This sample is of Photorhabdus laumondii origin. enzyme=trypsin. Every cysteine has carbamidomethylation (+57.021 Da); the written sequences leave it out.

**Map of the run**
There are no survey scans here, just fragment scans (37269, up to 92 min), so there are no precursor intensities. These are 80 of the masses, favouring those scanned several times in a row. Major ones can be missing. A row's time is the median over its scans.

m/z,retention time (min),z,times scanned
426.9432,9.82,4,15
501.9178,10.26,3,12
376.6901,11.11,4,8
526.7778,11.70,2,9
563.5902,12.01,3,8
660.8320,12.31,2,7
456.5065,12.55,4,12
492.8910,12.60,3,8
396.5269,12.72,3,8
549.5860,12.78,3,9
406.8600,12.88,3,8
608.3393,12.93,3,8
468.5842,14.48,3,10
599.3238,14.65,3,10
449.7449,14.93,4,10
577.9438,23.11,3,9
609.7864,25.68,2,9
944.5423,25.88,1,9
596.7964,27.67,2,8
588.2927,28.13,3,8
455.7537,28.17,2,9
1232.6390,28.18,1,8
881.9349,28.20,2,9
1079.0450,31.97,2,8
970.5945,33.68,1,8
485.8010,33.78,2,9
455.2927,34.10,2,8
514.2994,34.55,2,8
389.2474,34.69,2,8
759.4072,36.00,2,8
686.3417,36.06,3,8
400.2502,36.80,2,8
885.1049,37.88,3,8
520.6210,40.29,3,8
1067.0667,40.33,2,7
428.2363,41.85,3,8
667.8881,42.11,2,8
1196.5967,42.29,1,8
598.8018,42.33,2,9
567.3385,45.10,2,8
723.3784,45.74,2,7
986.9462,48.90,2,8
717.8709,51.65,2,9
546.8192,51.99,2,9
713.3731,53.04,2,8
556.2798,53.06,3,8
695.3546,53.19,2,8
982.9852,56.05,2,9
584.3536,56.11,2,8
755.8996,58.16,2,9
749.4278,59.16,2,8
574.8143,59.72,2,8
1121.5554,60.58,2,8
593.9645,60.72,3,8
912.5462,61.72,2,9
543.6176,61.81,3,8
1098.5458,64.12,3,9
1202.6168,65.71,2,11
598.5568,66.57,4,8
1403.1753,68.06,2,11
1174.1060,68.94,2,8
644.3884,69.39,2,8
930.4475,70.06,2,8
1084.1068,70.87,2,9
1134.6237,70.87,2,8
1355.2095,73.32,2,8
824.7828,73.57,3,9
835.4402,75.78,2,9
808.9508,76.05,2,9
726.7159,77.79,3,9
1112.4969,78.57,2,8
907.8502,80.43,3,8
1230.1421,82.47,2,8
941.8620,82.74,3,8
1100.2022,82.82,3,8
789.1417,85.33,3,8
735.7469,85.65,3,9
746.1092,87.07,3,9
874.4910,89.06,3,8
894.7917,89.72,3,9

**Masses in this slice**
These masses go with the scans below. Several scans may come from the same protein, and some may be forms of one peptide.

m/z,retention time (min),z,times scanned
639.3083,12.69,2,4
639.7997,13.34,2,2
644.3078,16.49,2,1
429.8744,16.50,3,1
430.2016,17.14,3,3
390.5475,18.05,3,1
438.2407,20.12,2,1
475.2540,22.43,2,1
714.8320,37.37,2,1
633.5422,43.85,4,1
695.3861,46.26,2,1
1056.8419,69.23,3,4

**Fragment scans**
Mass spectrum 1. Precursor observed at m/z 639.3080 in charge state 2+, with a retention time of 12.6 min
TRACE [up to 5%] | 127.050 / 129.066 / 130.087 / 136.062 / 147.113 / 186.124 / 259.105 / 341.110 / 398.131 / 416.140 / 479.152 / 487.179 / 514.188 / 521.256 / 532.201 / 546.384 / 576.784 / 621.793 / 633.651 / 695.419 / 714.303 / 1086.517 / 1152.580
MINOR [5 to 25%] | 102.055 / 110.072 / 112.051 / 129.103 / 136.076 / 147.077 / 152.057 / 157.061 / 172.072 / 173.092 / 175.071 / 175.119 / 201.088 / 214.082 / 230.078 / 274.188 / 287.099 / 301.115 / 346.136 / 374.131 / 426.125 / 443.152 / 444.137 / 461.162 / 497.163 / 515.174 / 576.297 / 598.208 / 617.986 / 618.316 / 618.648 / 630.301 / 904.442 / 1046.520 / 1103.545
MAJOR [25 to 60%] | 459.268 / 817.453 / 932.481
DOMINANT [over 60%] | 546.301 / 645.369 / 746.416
Ion assignments:
175.119	y1+ +R
274.188	y2+ +V
459.268	y4+ +GQ
546.301	y5+ +S
645.369	y6+ +V
746.416	y7+ +T
817.453	y8+ +A
932.481	y9+ +D
1046.520	y10+ +N
1103.545	y11+ +G
175.071	b2+ +SS
346.136	b4+ +GN
461.162	b5+ +D
532.201	b6+ +A
1086.517	y11-NH3+
157.061	b2-H2O+
214.082	b3-H2O+
443.152	b5-H2O+
444.137	b5-NH3+
514.188	b6-H2O+
515.174	b6-NH3+
714.303	b8-H2O+
147.077	a2+
630.301	parent-H2O++
172.072	internal GN
173.092	internal AT
230.078	internal ND
259.105	internal SGN
287.099	internal GND
301.115	internal NDA
374.131	internal SGND
Shortlist:
1. SSGNDATVSGQVR, high
Protein: Glutathione hydrolase proenzyme (ggt, A0A6L9JMZ4)

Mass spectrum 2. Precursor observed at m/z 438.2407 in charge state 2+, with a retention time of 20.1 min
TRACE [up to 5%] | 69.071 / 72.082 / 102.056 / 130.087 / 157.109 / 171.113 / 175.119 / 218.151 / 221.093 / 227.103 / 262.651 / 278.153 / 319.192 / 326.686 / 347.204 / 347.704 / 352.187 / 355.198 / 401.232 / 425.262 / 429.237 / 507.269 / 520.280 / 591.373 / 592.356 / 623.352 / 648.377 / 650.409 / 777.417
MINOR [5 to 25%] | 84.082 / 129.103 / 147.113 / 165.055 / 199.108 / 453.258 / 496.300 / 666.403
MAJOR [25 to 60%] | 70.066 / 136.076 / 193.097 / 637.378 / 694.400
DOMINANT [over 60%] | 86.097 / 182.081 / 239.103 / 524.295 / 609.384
Ion assignments:
182.081	y1+ +Y
239.103	y2+ +G
352.187	y3+ +I
453.258	b5+
524.295	b6+ +A
262.651	b6++
637.378	b7+ +I
319.192	b7++
694.400	b8+ +G
347.704	b8++
221.093	y2-H2O+
507.269	b6-NH3+
425.262	a5+
496.300	a6+
609.384	a7+
666.403	a8+
429.237	parent-H2O++
171.113	internal IG
70.066	Imm-P
86.097	Imm-L/I
136.076	Imm-Y
Shortlist:
1. RPAGAAIGY, high
Protein: Glutathione hydrolase proenzyme (ggt, A0A6L9JMZ4)

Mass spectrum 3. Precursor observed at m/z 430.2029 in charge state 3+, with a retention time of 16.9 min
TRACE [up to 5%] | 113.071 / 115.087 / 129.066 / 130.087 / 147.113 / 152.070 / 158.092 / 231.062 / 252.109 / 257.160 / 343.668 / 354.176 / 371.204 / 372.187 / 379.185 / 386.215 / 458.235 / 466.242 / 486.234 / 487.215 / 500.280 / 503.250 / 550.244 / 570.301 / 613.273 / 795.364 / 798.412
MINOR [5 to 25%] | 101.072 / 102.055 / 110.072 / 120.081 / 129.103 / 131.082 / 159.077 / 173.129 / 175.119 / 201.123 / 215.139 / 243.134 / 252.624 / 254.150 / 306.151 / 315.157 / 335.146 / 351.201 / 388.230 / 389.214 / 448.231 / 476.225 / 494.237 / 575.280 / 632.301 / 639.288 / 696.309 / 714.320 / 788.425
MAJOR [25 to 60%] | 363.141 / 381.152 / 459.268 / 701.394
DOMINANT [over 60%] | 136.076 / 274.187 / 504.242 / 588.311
Ion assignments:
175.119	y1+ +R
274.187	y2+ +V
389.214	y3+ +D
504.242	y4+ +N[+0.9840]
252.624	y4++
575.280	y5+ +A
632.301	y6+ +G
795.364	y7+ +Y
381.152	b3+ +ENH
494.237	b4+ +L
714.320	b6+ +YG
158.092	y1-NH3+
257.160	y2-NH3+
371.204	y3-H2O+
372.187	y3-NH3+
486.234	y4-H2O+
487.215	y4-NH3+
363.141	b3-H2O+
476.225	b4-H2O+
639.288	b5-H2O+
696.309	b6-H2O+
102.055	a1+
466.242	a4+
101.072	internal GA-CO
129.066	internal GA
231.062	internal N[+0.9840]D
252.109	internal NH
110.072	Imm-H
136.076	Imm-Y
Shortlist:
1. ENHLYGAN[+0.9840]DVR, fairly high
Protein: Glutathione hydrolase proenzyme (ggt, A0A6L9JMZ4)

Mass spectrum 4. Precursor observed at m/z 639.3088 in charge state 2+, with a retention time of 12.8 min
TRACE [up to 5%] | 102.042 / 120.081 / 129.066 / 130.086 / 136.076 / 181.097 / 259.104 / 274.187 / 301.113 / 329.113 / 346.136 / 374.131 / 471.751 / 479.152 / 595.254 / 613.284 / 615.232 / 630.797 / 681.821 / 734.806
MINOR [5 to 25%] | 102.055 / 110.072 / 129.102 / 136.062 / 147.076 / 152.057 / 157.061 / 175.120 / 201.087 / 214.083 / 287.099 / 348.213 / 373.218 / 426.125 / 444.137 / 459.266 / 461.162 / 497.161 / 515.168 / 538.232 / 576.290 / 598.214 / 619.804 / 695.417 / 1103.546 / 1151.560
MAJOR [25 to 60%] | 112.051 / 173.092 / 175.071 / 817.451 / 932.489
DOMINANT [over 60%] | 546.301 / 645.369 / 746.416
Same precursor as scan 1 and at about the same time. Shared peaks include that scan's y2+, y4+, y5+, y6+, y7+, y8+, y9+ and y11+.
Ion assignments:
175.120	y1+ +R
274.187	y2+ +V
459.266	y4+ +GQ
546.301	y5+ +S
645.369	y6+ +V
746.416	y7+ +T
817.451	y8+ +A
932.489	y9+ +D
1103.546	y11+ +GN
175.071	b2+ +SS
346.136	b4+ +GN
461.162	b5+ +D
157.061	b2-H2O+
214.083	b3-H2O+
329.113	b4-NH3+
444.137	b5-NH3+
515.168	b6-NH3+
615.232	b7-H2O+
147.076	a2+
630.797	parent-NH3++
173.092	internal AT
259.104	internal SGN
287.099	internal GND
301.113	internal NDA
374.131	internal SGND
Shortlist:
1. SSGNDATVSGQVR, high
Protein: Glutathione hydrolase proenzyme (ggt, A0A6L9JMZ4)

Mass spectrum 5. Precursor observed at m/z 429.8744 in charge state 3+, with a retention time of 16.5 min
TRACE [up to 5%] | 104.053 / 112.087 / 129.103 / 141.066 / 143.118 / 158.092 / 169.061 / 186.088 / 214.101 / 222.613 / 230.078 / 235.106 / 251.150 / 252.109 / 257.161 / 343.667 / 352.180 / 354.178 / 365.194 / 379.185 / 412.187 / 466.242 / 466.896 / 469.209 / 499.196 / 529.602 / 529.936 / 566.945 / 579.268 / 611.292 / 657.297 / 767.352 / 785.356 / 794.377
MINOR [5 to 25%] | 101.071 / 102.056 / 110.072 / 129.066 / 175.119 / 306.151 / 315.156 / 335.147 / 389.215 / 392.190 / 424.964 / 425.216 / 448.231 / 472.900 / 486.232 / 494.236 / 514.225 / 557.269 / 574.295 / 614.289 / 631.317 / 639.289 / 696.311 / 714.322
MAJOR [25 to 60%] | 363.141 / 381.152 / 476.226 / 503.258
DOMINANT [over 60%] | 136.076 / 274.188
Against scan 3, the neutral mass is about 0.99 Da lighter. Recurring here: scan 3's b3+, b4+, b6+, y1+, y2+ and y3+. Shifted by that mass: that scan's y4+ to 503.258, y5+ to 574.295, y6+ to 631.317, y7+ to 794.377.
Ion assignments:
175.119	y1+ +R
274.188	y2+ +V
389.215	y3+ +D
503.258	y4+ +N
574.295	y5+ +A
631.317	y6+ +G
794.377	y7+ +Y
381.152	b3+ +ENH
494.236	b4+ +L
657.297	b5+ +Y
714.322	b6+ +G
785.356	b7+ +A
158.092	y1-NH3+
257.161	y2-NH3+
486.232	y4-NH3+
614.289	y6-NH3+
363.141	b3-H2O+
476.226	b4-H2O+
639.289	b5-H2O+
696.311	b6-H2O+
767.352	b7-H2O+
102.056	a1+
466.242	a4+
101.071	internal GA-CO
129.066	internal GA
186.088	internal AN
230.078	internal ND
251.150	internal HL
252.109	internal NH
365.194	internal NHL
110.072	Imm-H
112.087	Imm-R-NH3
136.076	Imm-Y
Shortlist:
1. ENHLYGANDVR, high
Protein: Glutathione hydrolase proenzyme (ggt, A0A6L9JMZ4)

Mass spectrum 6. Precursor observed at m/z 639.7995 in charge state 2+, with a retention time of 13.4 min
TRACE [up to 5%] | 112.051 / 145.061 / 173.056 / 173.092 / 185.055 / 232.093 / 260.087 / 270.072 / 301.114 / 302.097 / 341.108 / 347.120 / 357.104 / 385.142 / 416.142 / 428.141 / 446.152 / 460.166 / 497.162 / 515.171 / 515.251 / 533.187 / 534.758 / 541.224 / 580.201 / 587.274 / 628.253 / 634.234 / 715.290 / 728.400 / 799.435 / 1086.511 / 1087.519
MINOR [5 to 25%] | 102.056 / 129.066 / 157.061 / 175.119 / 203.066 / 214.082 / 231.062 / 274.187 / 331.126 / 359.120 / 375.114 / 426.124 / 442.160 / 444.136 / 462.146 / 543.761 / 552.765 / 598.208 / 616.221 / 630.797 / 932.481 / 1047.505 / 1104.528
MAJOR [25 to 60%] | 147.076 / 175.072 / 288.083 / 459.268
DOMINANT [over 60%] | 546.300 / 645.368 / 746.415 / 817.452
Compared with scan 4, the neutral mass is about 0.98 Da heavier. Shared peaks include that scan's y1+, y2+, y4+, y5+, y6+, y7+, y8+ and y9+. Moved by the same mass: scan 4's b4+ to 347.120, b5+ to 462.146, y11+ to 1104.528.
Ion assignments:
175.119	y1+ +R
274.187	y2+ +V
459.268	y4+ +GQ
546.300	y5+ +S
645.368	y6+ +V
746.415	y7+ +T
817.452	y8+ +A
932.481	y9+ +D
1047.505	y10+ +N[+0.9840]
1104.528	y11+ +G
552.765	y11++
175.072	b2+ +SS
232.093	b3+ +G
347.120	b4+ +N[+0.9840]
462.146	b5+ +D
533.187	b6+ +A
634.234	b7+ +T
728.400	y7-H2O+
799.435	y8-H2O+
515.251	y10-H2O++
543.761	y11-H2O++
587.274	y12-H2O++
157.061	b2-H2O+
214.082	b3-H2O+
444.136	b5-H2O+
515.171	b6-H2O+
616.221	b7-H2O+
715.290	b8-H2O+
147.076	a2+
630.797	parent-H2O++
145.061	internal SG
173.056	internal GN[+0.9840]
173.092	internal AT
203.066	internal N[+0.9840]D-CO
231.062	internal N[+0.9840]D
260.087	internal SGN[+0.9840]
288.083	internal GN[+0.9840]D
302.097	internal N[+0.9840]DA
359.120	internal GN[+0.9840]DA
375.114	internal SGN[+0.9840]D
Shortlist:
1. SSGN[+0.9840]DATVSGQVR, high
Protein: Glutathione hydrolase proenzyme (ggt, A0A6L9JMZ4)

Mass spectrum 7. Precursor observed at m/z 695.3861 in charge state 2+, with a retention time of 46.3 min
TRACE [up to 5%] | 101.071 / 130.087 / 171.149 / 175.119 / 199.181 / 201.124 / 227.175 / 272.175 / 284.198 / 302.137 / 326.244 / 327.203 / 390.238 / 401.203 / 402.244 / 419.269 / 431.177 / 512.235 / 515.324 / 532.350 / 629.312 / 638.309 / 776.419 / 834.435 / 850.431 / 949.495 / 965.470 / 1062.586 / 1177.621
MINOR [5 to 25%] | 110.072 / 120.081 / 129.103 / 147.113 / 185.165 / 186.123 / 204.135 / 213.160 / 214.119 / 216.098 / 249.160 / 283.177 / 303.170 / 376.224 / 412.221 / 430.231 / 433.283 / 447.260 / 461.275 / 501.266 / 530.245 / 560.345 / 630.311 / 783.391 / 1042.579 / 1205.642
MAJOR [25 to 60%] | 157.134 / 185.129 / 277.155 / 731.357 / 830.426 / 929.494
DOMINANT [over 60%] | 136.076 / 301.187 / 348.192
Ion assignments:
147.113	y1+ +K
204.135	y2+ +G
301.187	y3+ +P
430.231	y4+ +E
501.266	y5+ +A
630.311	y6+ +E
731.357	y7+ +T
830.426	y8+ +V
929.494	y9+ +V
1042.579	y10+ +L
1205.642	y11+ +Y
185.129	b2+ +AL
348.192	b3+ +Y
461.275	b4+ +L
560.345	b5+ +V
129.103	y1-H2O+
130.087	y1-NH3+
186.123	y2-H2O+
283.177	y3-H2O+
412.221	y4-H2O+
157.134	a2+
433.283	a4+
532.350	a5+
185.165	internal LV-CO
201.124	internal VT
213.160	internal LV
249.160	internal LY-CO
277.155	internal LY
302.137	internal TEA
376.224	internal YLV
390.238	internal LYL
401.203	internal VTEA
431.177	internal TEAE
136.076	Imm-Y
Shortlist:
1. ALYLVVTEAEPGK, high
Protein: dTDP-glucose 4,6-dehydratase (rffG, A0A6L9JJ26)

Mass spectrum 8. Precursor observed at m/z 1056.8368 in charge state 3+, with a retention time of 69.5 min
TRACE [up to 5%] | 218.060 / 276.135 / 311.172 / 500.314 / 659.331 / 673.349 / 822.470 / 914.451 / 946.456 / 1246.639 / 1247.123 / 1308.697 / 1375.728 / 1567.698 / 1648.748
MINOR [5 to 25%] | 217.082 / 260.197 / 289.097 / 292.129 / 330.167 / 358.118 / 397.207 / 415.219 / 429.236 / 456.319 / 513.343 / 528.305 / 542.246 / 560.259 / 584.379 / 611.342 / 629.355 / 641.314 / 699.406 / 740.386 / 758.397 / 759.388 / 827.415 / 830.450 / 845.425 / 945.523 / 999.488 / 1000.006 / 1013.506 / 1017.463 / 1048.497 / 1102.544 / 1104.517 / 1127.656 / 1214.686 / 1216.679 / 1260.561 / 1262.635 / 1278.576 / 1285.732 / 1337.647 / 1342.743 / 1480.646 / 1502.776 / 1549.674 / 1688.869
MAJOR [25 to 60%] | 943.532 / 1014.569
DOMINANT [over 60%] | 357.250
Ion assignments: -
Shortlist: unassigned

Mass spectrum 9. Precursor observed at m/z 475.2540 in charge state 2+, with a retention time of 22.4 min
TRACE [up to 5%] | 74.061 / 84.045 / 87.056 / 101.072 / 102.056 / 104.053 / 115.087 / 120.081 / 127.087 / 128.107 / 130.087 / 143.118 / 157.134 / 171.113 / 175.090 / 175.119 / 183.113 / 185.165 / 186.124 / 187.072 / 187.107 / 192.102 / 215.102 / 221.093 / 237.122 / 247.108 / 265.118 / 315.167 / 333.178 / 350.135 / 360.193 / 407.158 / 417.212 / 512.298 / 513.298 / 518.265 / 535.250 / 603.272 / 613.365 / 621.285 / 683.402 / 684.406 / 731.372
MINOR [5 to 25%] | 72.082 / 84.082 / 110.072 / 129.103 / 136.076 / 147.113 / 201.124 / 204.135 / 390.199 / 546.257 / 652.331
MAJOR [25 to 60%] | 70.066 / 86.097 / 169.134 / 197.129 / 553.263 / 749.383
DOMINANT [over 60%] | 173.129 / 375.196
Ion assignments:
147.113	y1+ +K
204.135	y2+ +G
333.178	y3+ +E
390.199	y4+ +G
553.263	y5+ +Y
652.331	y6+ +V
749.383	y7+ +P
375.196	y7++
201.124	b2+ +SL
129.103	y1-H2O+
130.087	y1-NH3+
186.124	y2-H2O+
187.107	y2-NH3+
315.167	y3-H2O+
535.250	y5-H2O+
731.372	y7-H2O+
183.113	b2-H2O+
173.129	a2+
169.134	internal PV-CO
187.072	internal GE
197.129	internal PV
221.093	internal YG
350.135	internal YGE
360.193	internal PVY
407.158	internal YGEG
417.212	internal PVYG
546.257	internal PVYGE
603.272	internal PVYGEG
70.066	Imm-P
72.082	Imm-V
84.045	Imm-E-H2O
84.082	Imm-K-NH3
86.097	Imm-L/I
102.056	Imm-E
136.076	Imm-Y
Shortlist:
1. SLPVYGEGK, high
Protein: dTDP-glucose 4,6-dehydratase (rffG, A0A6L9JJ26)

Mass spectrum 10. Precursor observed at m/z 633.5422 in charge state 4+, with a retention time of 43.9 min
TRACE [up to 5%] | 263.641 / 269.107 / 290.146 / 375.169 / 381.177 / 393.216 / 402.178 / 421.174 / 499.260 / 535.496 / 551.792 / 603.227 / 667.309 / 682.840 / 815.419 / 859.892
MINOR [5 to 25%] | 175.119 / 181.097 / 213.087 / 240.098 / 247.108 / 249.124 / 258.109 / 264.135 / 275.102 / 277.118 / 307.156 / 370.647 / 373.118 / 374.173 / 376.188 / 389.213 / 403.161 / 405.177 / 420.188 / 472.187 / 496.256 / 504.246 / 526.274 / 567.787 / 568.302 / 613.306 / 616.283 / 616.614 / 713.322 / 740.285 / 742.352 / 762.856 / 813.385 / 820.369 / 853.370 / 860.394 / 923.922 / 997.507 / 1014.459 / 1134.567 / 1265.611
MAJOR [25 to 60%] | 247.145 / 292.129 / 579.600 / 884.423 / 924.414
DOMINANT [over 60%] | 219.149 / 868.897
Ion assignments:
175.119	y1+ +R
290.146	y2+ +D
389.213	y3+ +V
526.274	y4+ +H
263.641	y4++
613.306	y5+ +S
307.156	y5++
742.352	y6+ +E
813.385	y7+ +A
884.423	y8+ +A
997.507	y9+ +L
499.260	y9++
1134.567	y10+ +H
567.787	y10++
1265.611	y11+ +M
682.840	y12++ +V
762.856	y13++ +C
820.369	y14++ +D
868.897	y15++ +P
579.600	y15+++
1014.459	y17++ +YQ
247.145	b2+ +VF
376.188	b3+ +E
504.246	b4+ +Q
667.309	b5+ +Y
859.892	b14++
923.922	y16-H2O++
924.414	y16-NH3++
219.149	a2+
213.087	internal PD
240.098	internal EQ-H2O
249.124	internal FE-CO
258.109	internal EQ
264.135	internal QY-CO
269.107	internal MH
277.118	internal FE
292.129	internal QY
373.118	internal PDC
403.161	internal EQY-H2O
405.177	internal FEQ
420.188	internal QYQ
421.174	internal EQY
472.187	internal PDCV
603.227	internal PDCVM
740.285	internal PDCVMH
860.394	b14++ isotope
Shortlist:
1. VFEQYQPDCVMHLAAESHVDR, high
Protein: dTDP-glucose 4,6-dehydratase (rffG, A0A6L9JJ26)

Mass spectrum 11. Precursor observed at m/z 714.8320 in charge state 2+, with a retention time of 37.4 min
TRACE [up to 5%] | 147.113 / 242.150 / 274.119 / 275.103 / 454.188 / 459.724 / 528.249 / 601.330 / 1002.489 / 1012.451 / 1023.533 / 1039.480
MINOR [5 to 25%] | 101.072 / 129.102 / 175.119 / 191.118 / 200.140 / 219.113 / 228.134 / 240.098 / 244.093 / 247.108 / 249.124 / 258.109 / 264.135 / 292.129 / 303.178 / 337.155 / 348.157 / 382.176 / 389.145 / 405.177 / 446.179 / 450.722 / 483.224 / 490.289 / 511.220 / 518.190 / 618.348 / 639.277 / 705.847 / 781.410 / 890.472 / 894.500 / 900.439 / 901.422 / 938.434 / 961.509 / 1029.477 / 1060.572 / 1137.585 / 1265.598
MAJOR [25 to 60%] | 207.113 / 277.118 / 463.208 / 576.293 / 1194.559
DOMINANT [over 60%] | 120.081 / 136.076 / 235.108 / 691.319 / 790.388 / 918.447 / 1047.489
Ion assignments:
175.119	y1+ +R
303.178	y2+ +Q
463.208	y3+ +C
576.293	y4+ +I
691.319	y5+ +D
790.388	y6+ +V
918.447	y7+ +Q
459.724	y7++
1047.489	y8+ +E
1194.559	y9+ +F
1265.598	y10+ +A
235.108	b2+ +YA
382.176	b3+ +F
511.220	b4+ +E
639.277	b5+ +Q
446.179	y3-NH3+
337.155	y5-H2O++
900.439	y7-H2O+
901.422	y7-NH3+
450.722	y7-H2O++
1029.477	y8-H2O+
207.113	a2+
483.224	a4+
191.118	internal AF-CO
200.140	internal QV-CO
219.113	internal AF
228.134	internal QV
240.098	internal EQ-H2O
249.124	internal FE-CO
258.109	internal EQ
274.119	internal IC
277.118	internal FE
348.157	internal AFE
389.145	internal DIC
405.177	internal FEQ
101.072	Imm-Q
120.081	Imm-F
136.076	Imm-Y
Shortlist:
1. YAFEQVDICQR, high
Protein: dTDP-glucose 4,6-dehydratase (rffG, A0A6L9JJ26)

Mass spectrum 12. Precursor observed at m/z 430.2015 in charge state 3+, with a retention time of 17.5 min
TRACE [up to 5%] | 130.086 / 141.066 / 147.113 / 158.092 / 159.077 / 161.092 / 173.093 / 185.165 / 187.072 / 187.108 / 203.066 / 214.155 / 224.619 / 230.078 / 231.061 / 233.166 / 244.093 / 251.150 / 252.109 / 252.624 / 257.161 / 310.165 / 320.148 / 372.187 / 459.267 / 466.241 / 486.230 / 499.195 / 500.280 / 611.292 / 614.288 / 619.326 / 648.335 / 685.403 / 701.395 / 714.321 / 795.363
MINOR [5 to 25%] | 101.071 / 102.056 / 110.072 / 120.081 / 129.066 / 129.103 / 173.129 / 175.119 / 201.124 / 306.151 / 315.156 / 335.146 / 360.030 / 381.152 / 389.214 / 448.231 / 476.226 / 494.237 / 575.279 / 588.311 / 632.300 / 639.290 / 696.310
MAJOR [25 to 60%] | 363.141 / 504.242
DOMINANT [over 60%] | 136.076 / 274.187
The same precursor as scan 3. Shared peaks include scan 3's y1+, y2+, y3+, y4+, y4++, y5+, y6+ and y7+.
Ion assignments:
175.119	y1+ +R
274.187	y2+ +V
389.214	y3+ +D
504.242	y4+ +N[+0.9840]
252.624	y4++
575.279	y5+ +A
632.300	y6+ +G
795.363	y7+ +Y
244.093	b2+ +EN
381.152	b3+ +H
494.237	b4+ +L
714.321	b6+ +YG
158.092	y1-NH3+
257.161	y2-NH3+
372.187	y3-NH3+
486.230	y4-H2O+
614.288	y6-H2O+
363.141	b3-H2O+
476.226	b4-H2O+
639.290	b5-H2O+
320.148	b5-H2O++
696.310	b6-H2O+
102.056	a1+
466.241	a4+
101.071	internal GA-CO
129.066	internal GA
159.077	internal AN[+0.9840]-CO
187.072	internal AN[+0.9840]
203.066	internal N[+0.9840]D-CO
231.061	internal N[+0.9840]D
251.150	internal HL
252.109	internal NH
110.072	Imm-H
136.076	Imm-Y
Shortlist:
1. ENHLYGAN[+0.9840]DVR, high
Protein: Glutathione hydrolase proenzyme (ggt, A0A6L9JMZ4)

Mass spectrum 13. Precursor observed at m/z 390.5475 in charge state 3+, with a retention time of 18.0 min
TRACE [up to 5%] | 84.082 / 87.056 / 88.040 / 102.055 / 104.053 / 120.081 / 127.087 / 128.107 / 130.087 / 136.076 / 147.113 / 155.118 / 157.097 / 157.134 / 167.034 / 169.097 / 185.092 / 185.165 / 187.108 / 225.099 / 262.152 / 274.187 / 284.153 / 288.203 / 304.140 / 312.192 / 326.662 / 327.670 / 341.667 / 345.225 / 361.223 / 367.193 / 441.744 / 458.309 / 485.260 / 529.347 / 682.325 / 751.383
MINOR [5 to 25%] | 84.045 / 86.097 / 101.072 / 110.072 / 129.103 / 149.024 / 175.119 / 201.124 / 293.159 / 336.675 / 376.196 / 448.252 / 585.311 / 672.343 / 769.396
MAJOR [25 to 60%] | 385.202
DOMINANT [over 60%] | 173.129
Ion assignments:
175.119	y1+ +R
262.152	y2+ +S
361.223	y3+ +V
448.252	y4+ +S
293.159	y5++ +H
672.343	y6+ +S
336.675	y6++
769.396	y7+ +P
385.202	y7++
441.744	y8++ +L
485.260	y9++ +S
201.124	b2+ +TV
284.153	y5-H2O++
327.670	y6-H2O++
751.383	y7-H2O+
376.196	y7-H2O++
173.129	a2+
585.311	parent++
157.097	internal PS-CO
169.097	internal VS-H2O
185.092	internal PS
187.108	internal VS
225.099	internal SH
86.097	Imm-L/I
110.072	Imm-H
Shortlist:
1. TVSLPSHSVSR, high
Protein: UPF0276 protein plu0081 (plu0081, Q7NA64)

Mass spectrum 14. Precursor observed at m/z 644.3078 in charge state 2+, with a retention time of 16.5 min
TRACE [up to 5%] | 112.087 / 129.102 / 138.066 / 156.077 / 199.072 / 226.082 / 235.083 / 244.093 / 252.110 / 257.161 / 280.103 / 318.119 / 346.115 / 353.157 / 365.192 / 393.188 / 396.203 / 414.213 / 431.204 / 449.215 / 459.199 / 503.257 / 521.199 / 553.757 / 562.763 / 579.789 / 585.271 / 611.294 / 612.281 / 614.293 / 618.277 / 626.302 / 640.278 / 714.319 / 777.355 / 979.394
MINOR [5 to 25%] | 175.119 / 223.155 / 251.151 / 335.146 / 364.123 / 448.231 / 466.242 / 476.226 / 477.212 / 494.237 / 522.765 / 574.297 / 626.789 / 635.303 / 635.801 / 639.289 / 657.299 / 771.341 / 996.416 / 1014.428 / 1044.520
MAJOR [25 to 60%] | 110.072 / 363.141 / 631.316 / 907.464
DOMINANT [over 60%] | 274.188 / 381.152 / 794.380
Same neutral mass as scan 5, in a different charge state and at about the same time. Shared peaks include that scan's b5+, b6+, y1+, y2+, y4+, y5+, y6+ and y7+.
Ion assignments:
175.119	y1+ +R
274.188	y2+ +V
503.257	y4+ +ND
574.297	y5+ +A
631.316	y6+ +G
794.380	y7+ +Y
907.464	y8+ +L
1044.520	y9+ +H
522.765	y9++
579.789	y10++ +N
244.093	b2+ +EN
381.152	b3+ +H
494.237	b4+ +L
657.299	b5+ +Y
714.319	b6+ +G
1014.428	b9+ +AND
257.161	y2-NH3+
614.293	y6-NH3+
777.355	y7-NH3+
226.082	b2-H2O+
363.141	b3-H2O+
364.123	b3-NH3+
476.226	b4-H2O+
477.212	b4-NH3+
639.289	b5-H2O+
640.278	b5-NH3+
996.416	b9-H2O+
353.157	a3+
466.242	a4+
635.303	parent-H2O++
635.801	parent-NH3++
223.155	internal HL-CO
251.151	internal HL
252.110	internal NH
365.192	internal NHL
414.213	internal HLY
110.072	Imm-H
112.087	Imm-R-NH3
Shortlist:
1. ENHLYGANDVR, high
Protein: Glutathione hydrolase proenzyme (ggt, A0A6L9JMZ4)

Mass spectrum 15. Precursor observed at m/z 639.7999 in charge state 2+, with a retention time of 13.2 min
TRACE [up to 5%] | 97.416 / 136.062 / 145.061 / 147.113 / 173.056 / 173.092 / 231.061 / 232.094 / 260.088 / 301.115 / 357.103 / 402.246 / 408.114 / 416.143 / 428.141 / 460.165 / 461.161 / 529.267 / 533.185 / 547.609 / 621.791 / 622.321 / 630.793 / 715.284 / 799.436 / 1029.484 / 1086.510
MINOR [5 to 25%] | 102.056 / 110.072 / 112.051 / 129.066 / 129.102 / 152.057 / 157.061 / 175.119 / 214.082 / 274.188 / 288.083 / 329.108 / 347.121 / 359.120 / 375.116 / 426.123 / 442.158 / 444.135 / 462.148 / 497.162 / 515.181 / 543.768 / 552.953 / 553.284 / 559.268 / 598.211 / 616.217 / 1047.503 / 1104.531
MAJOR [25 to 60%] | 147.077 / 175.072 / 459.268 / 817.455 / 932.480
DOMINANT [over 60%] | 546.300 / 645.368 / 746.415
The same precursor as scan 6 and at about the same time. Recurring here: that scan's y4+, y5+, y6+, y7+, y8+, y9+, y10+ and y11+.
Ion assignments:
175.119	y1+ +R
274.188	y2+ +V
402.246	y3+ +Q
459.268	y4+ +G
546.300	y5+ +S
645.368	y6+ +V
746.415	y7+ +T
817.455	y8+ +A
932.480	y9+ +D
1047.503	y10+ +N[+0.9840]
1104.531	y11+ +G
175.072	b2+ +SS
232.094	b3+ +G
347.121	b4+ +N[+0.9840]
462.148	b5+ +D
533.185	b6+ +A
799.436	y8-H2O+
543.768	y11-H2O++
157.061	b2-H2O+
214.082	b3-H2O+
329.108	b4-H2O+
444.135	b5-H2O+
616.217	b7-H2O+
715.284	b8-H2O+
147.077	a2+
630.793	parent-H2O++
145.061	internal SG
173.056	internal GN[+0.9840]
173.092	internal AT
231.061	internal N[+0.9840]D
260.088	internal SGN[+0.9840]
288.083	internal GN[+0.9840]D
359.120	internal GN[+0.9840]DA
375.116	internal SGN[+0.9840]D
Shortlist:
1. SSGN[+0.9840]DATVSGQVR, high
Protein: Glutathione hydrolase proenzyme (ggt, A0A6L9JMZ4)

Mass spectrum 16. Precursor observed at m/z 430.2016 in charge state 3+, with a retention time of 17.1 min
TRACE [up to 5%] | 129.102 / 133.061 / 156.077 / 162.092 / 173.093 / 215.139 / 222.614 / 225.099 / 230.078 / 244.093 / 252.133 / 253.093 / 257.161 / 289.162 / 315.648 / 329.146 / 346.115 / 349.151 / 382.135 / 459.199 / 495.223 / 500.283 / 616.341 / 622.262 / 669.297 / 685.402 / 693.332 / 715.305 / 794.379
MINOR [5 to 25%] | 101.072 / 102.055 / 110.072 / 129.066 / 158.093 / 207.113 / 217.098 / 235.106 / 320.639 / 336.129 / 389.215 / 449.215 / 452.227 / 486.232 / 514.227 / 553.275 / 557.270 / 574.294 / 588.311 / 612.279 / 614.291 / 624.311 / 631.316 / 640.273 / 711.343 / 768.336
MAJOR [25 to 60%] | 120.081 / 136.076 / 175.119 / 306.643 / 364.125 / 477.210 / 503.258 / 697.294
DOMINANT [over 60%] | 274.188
The same precursor as scan 12 and at about the same time. A modification may sit on another residue here, which would move the fragments between the two sites. Recurring here: scan 12's y1+, y2+ and y3+.
Ion assignments:
175.119	y1+ +R
274.188	y2+ +V
389.215	y3+ +D
503.258	y4+ +N
252.133	y4++
574.294	y5+ +A
631.316	y6+ +G
794.379	y7+ +Y
382.135	b3+ +EN[+0.9840]H
495.223	b4+ +L
715.305	b6+ +YG
158.093	y1-NH3+
257.161	y2-NH3+
486.232	y4-NH3+
557.270	y5-NH3+
614.291	y6-NH3+
364.125	b3-H2O+
477.210	b4-H2O+
640.273	b5-H2O+
320.639	b5-H2O++
697.294	b6-H2O+
349.151	b6-H2O++
768.336	b7-H2O+
102.055	a1+
101.072	internal GA-CO
129.066	internal GA
225.099	internal N[+0.9840]H-CO
230.078	internal ND
253.093	internal N[+0.9840]H
329.146	internal NDV
110.072	Imm-H
136.076	Imm-Y
Shortlist:
1. EN[+0.9840]HLYGANDVR, fairly high
Protein: Glutathione hydrolase proenzyme (ggt, A0A6L9JMZ4)

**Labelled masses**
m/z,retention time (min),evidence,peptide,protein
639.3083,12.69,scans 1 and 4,SSGNDATVSGQVR,ggt
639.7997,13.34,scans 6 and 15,SSGN[+0.9840]DATVSGQVR,ggt
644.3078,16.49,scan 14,ENHLYGANDVR,ggt
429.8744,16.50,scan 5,ENHLYGANDVR,ggt
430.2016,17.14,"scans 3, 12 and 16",ENHLYGAN[+0.9840]DVR,ggt
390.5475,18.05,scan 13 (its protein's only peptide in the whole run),TVSLPSHSVSR,plu0081 (rests on one peptide)
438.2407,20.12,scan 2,RPAGAAIGY,ggt
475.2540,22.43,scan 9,SLPVYGEGK,rffG
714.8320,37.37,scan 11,YAFEQVDICQR,rffG
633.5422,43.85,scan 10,VFEQYQPDCVMHLAAESHVDR,rffG
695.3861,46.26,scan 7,ALYLVVTEAEPGK,rffG
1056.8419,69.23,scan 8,no label,-

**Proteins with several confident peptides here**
- Scans 1, 2, 3, 4, 5, 6, 12, 14, 15 and 16: 3 peptides of Glutathione hydrolase proenzyme (ggt, A0A6L9JMZ4). These scans cover residues 554-586 of its 586 residues.
- Scans 7, 9, 10 and 11: 4 peptides of dTDP-glucose 4,6-dehydratase (rffG, A0A6L9JJ26). These scans cover residues 53-63, 69-89, 213-221 and 235-247 of its 356 residues.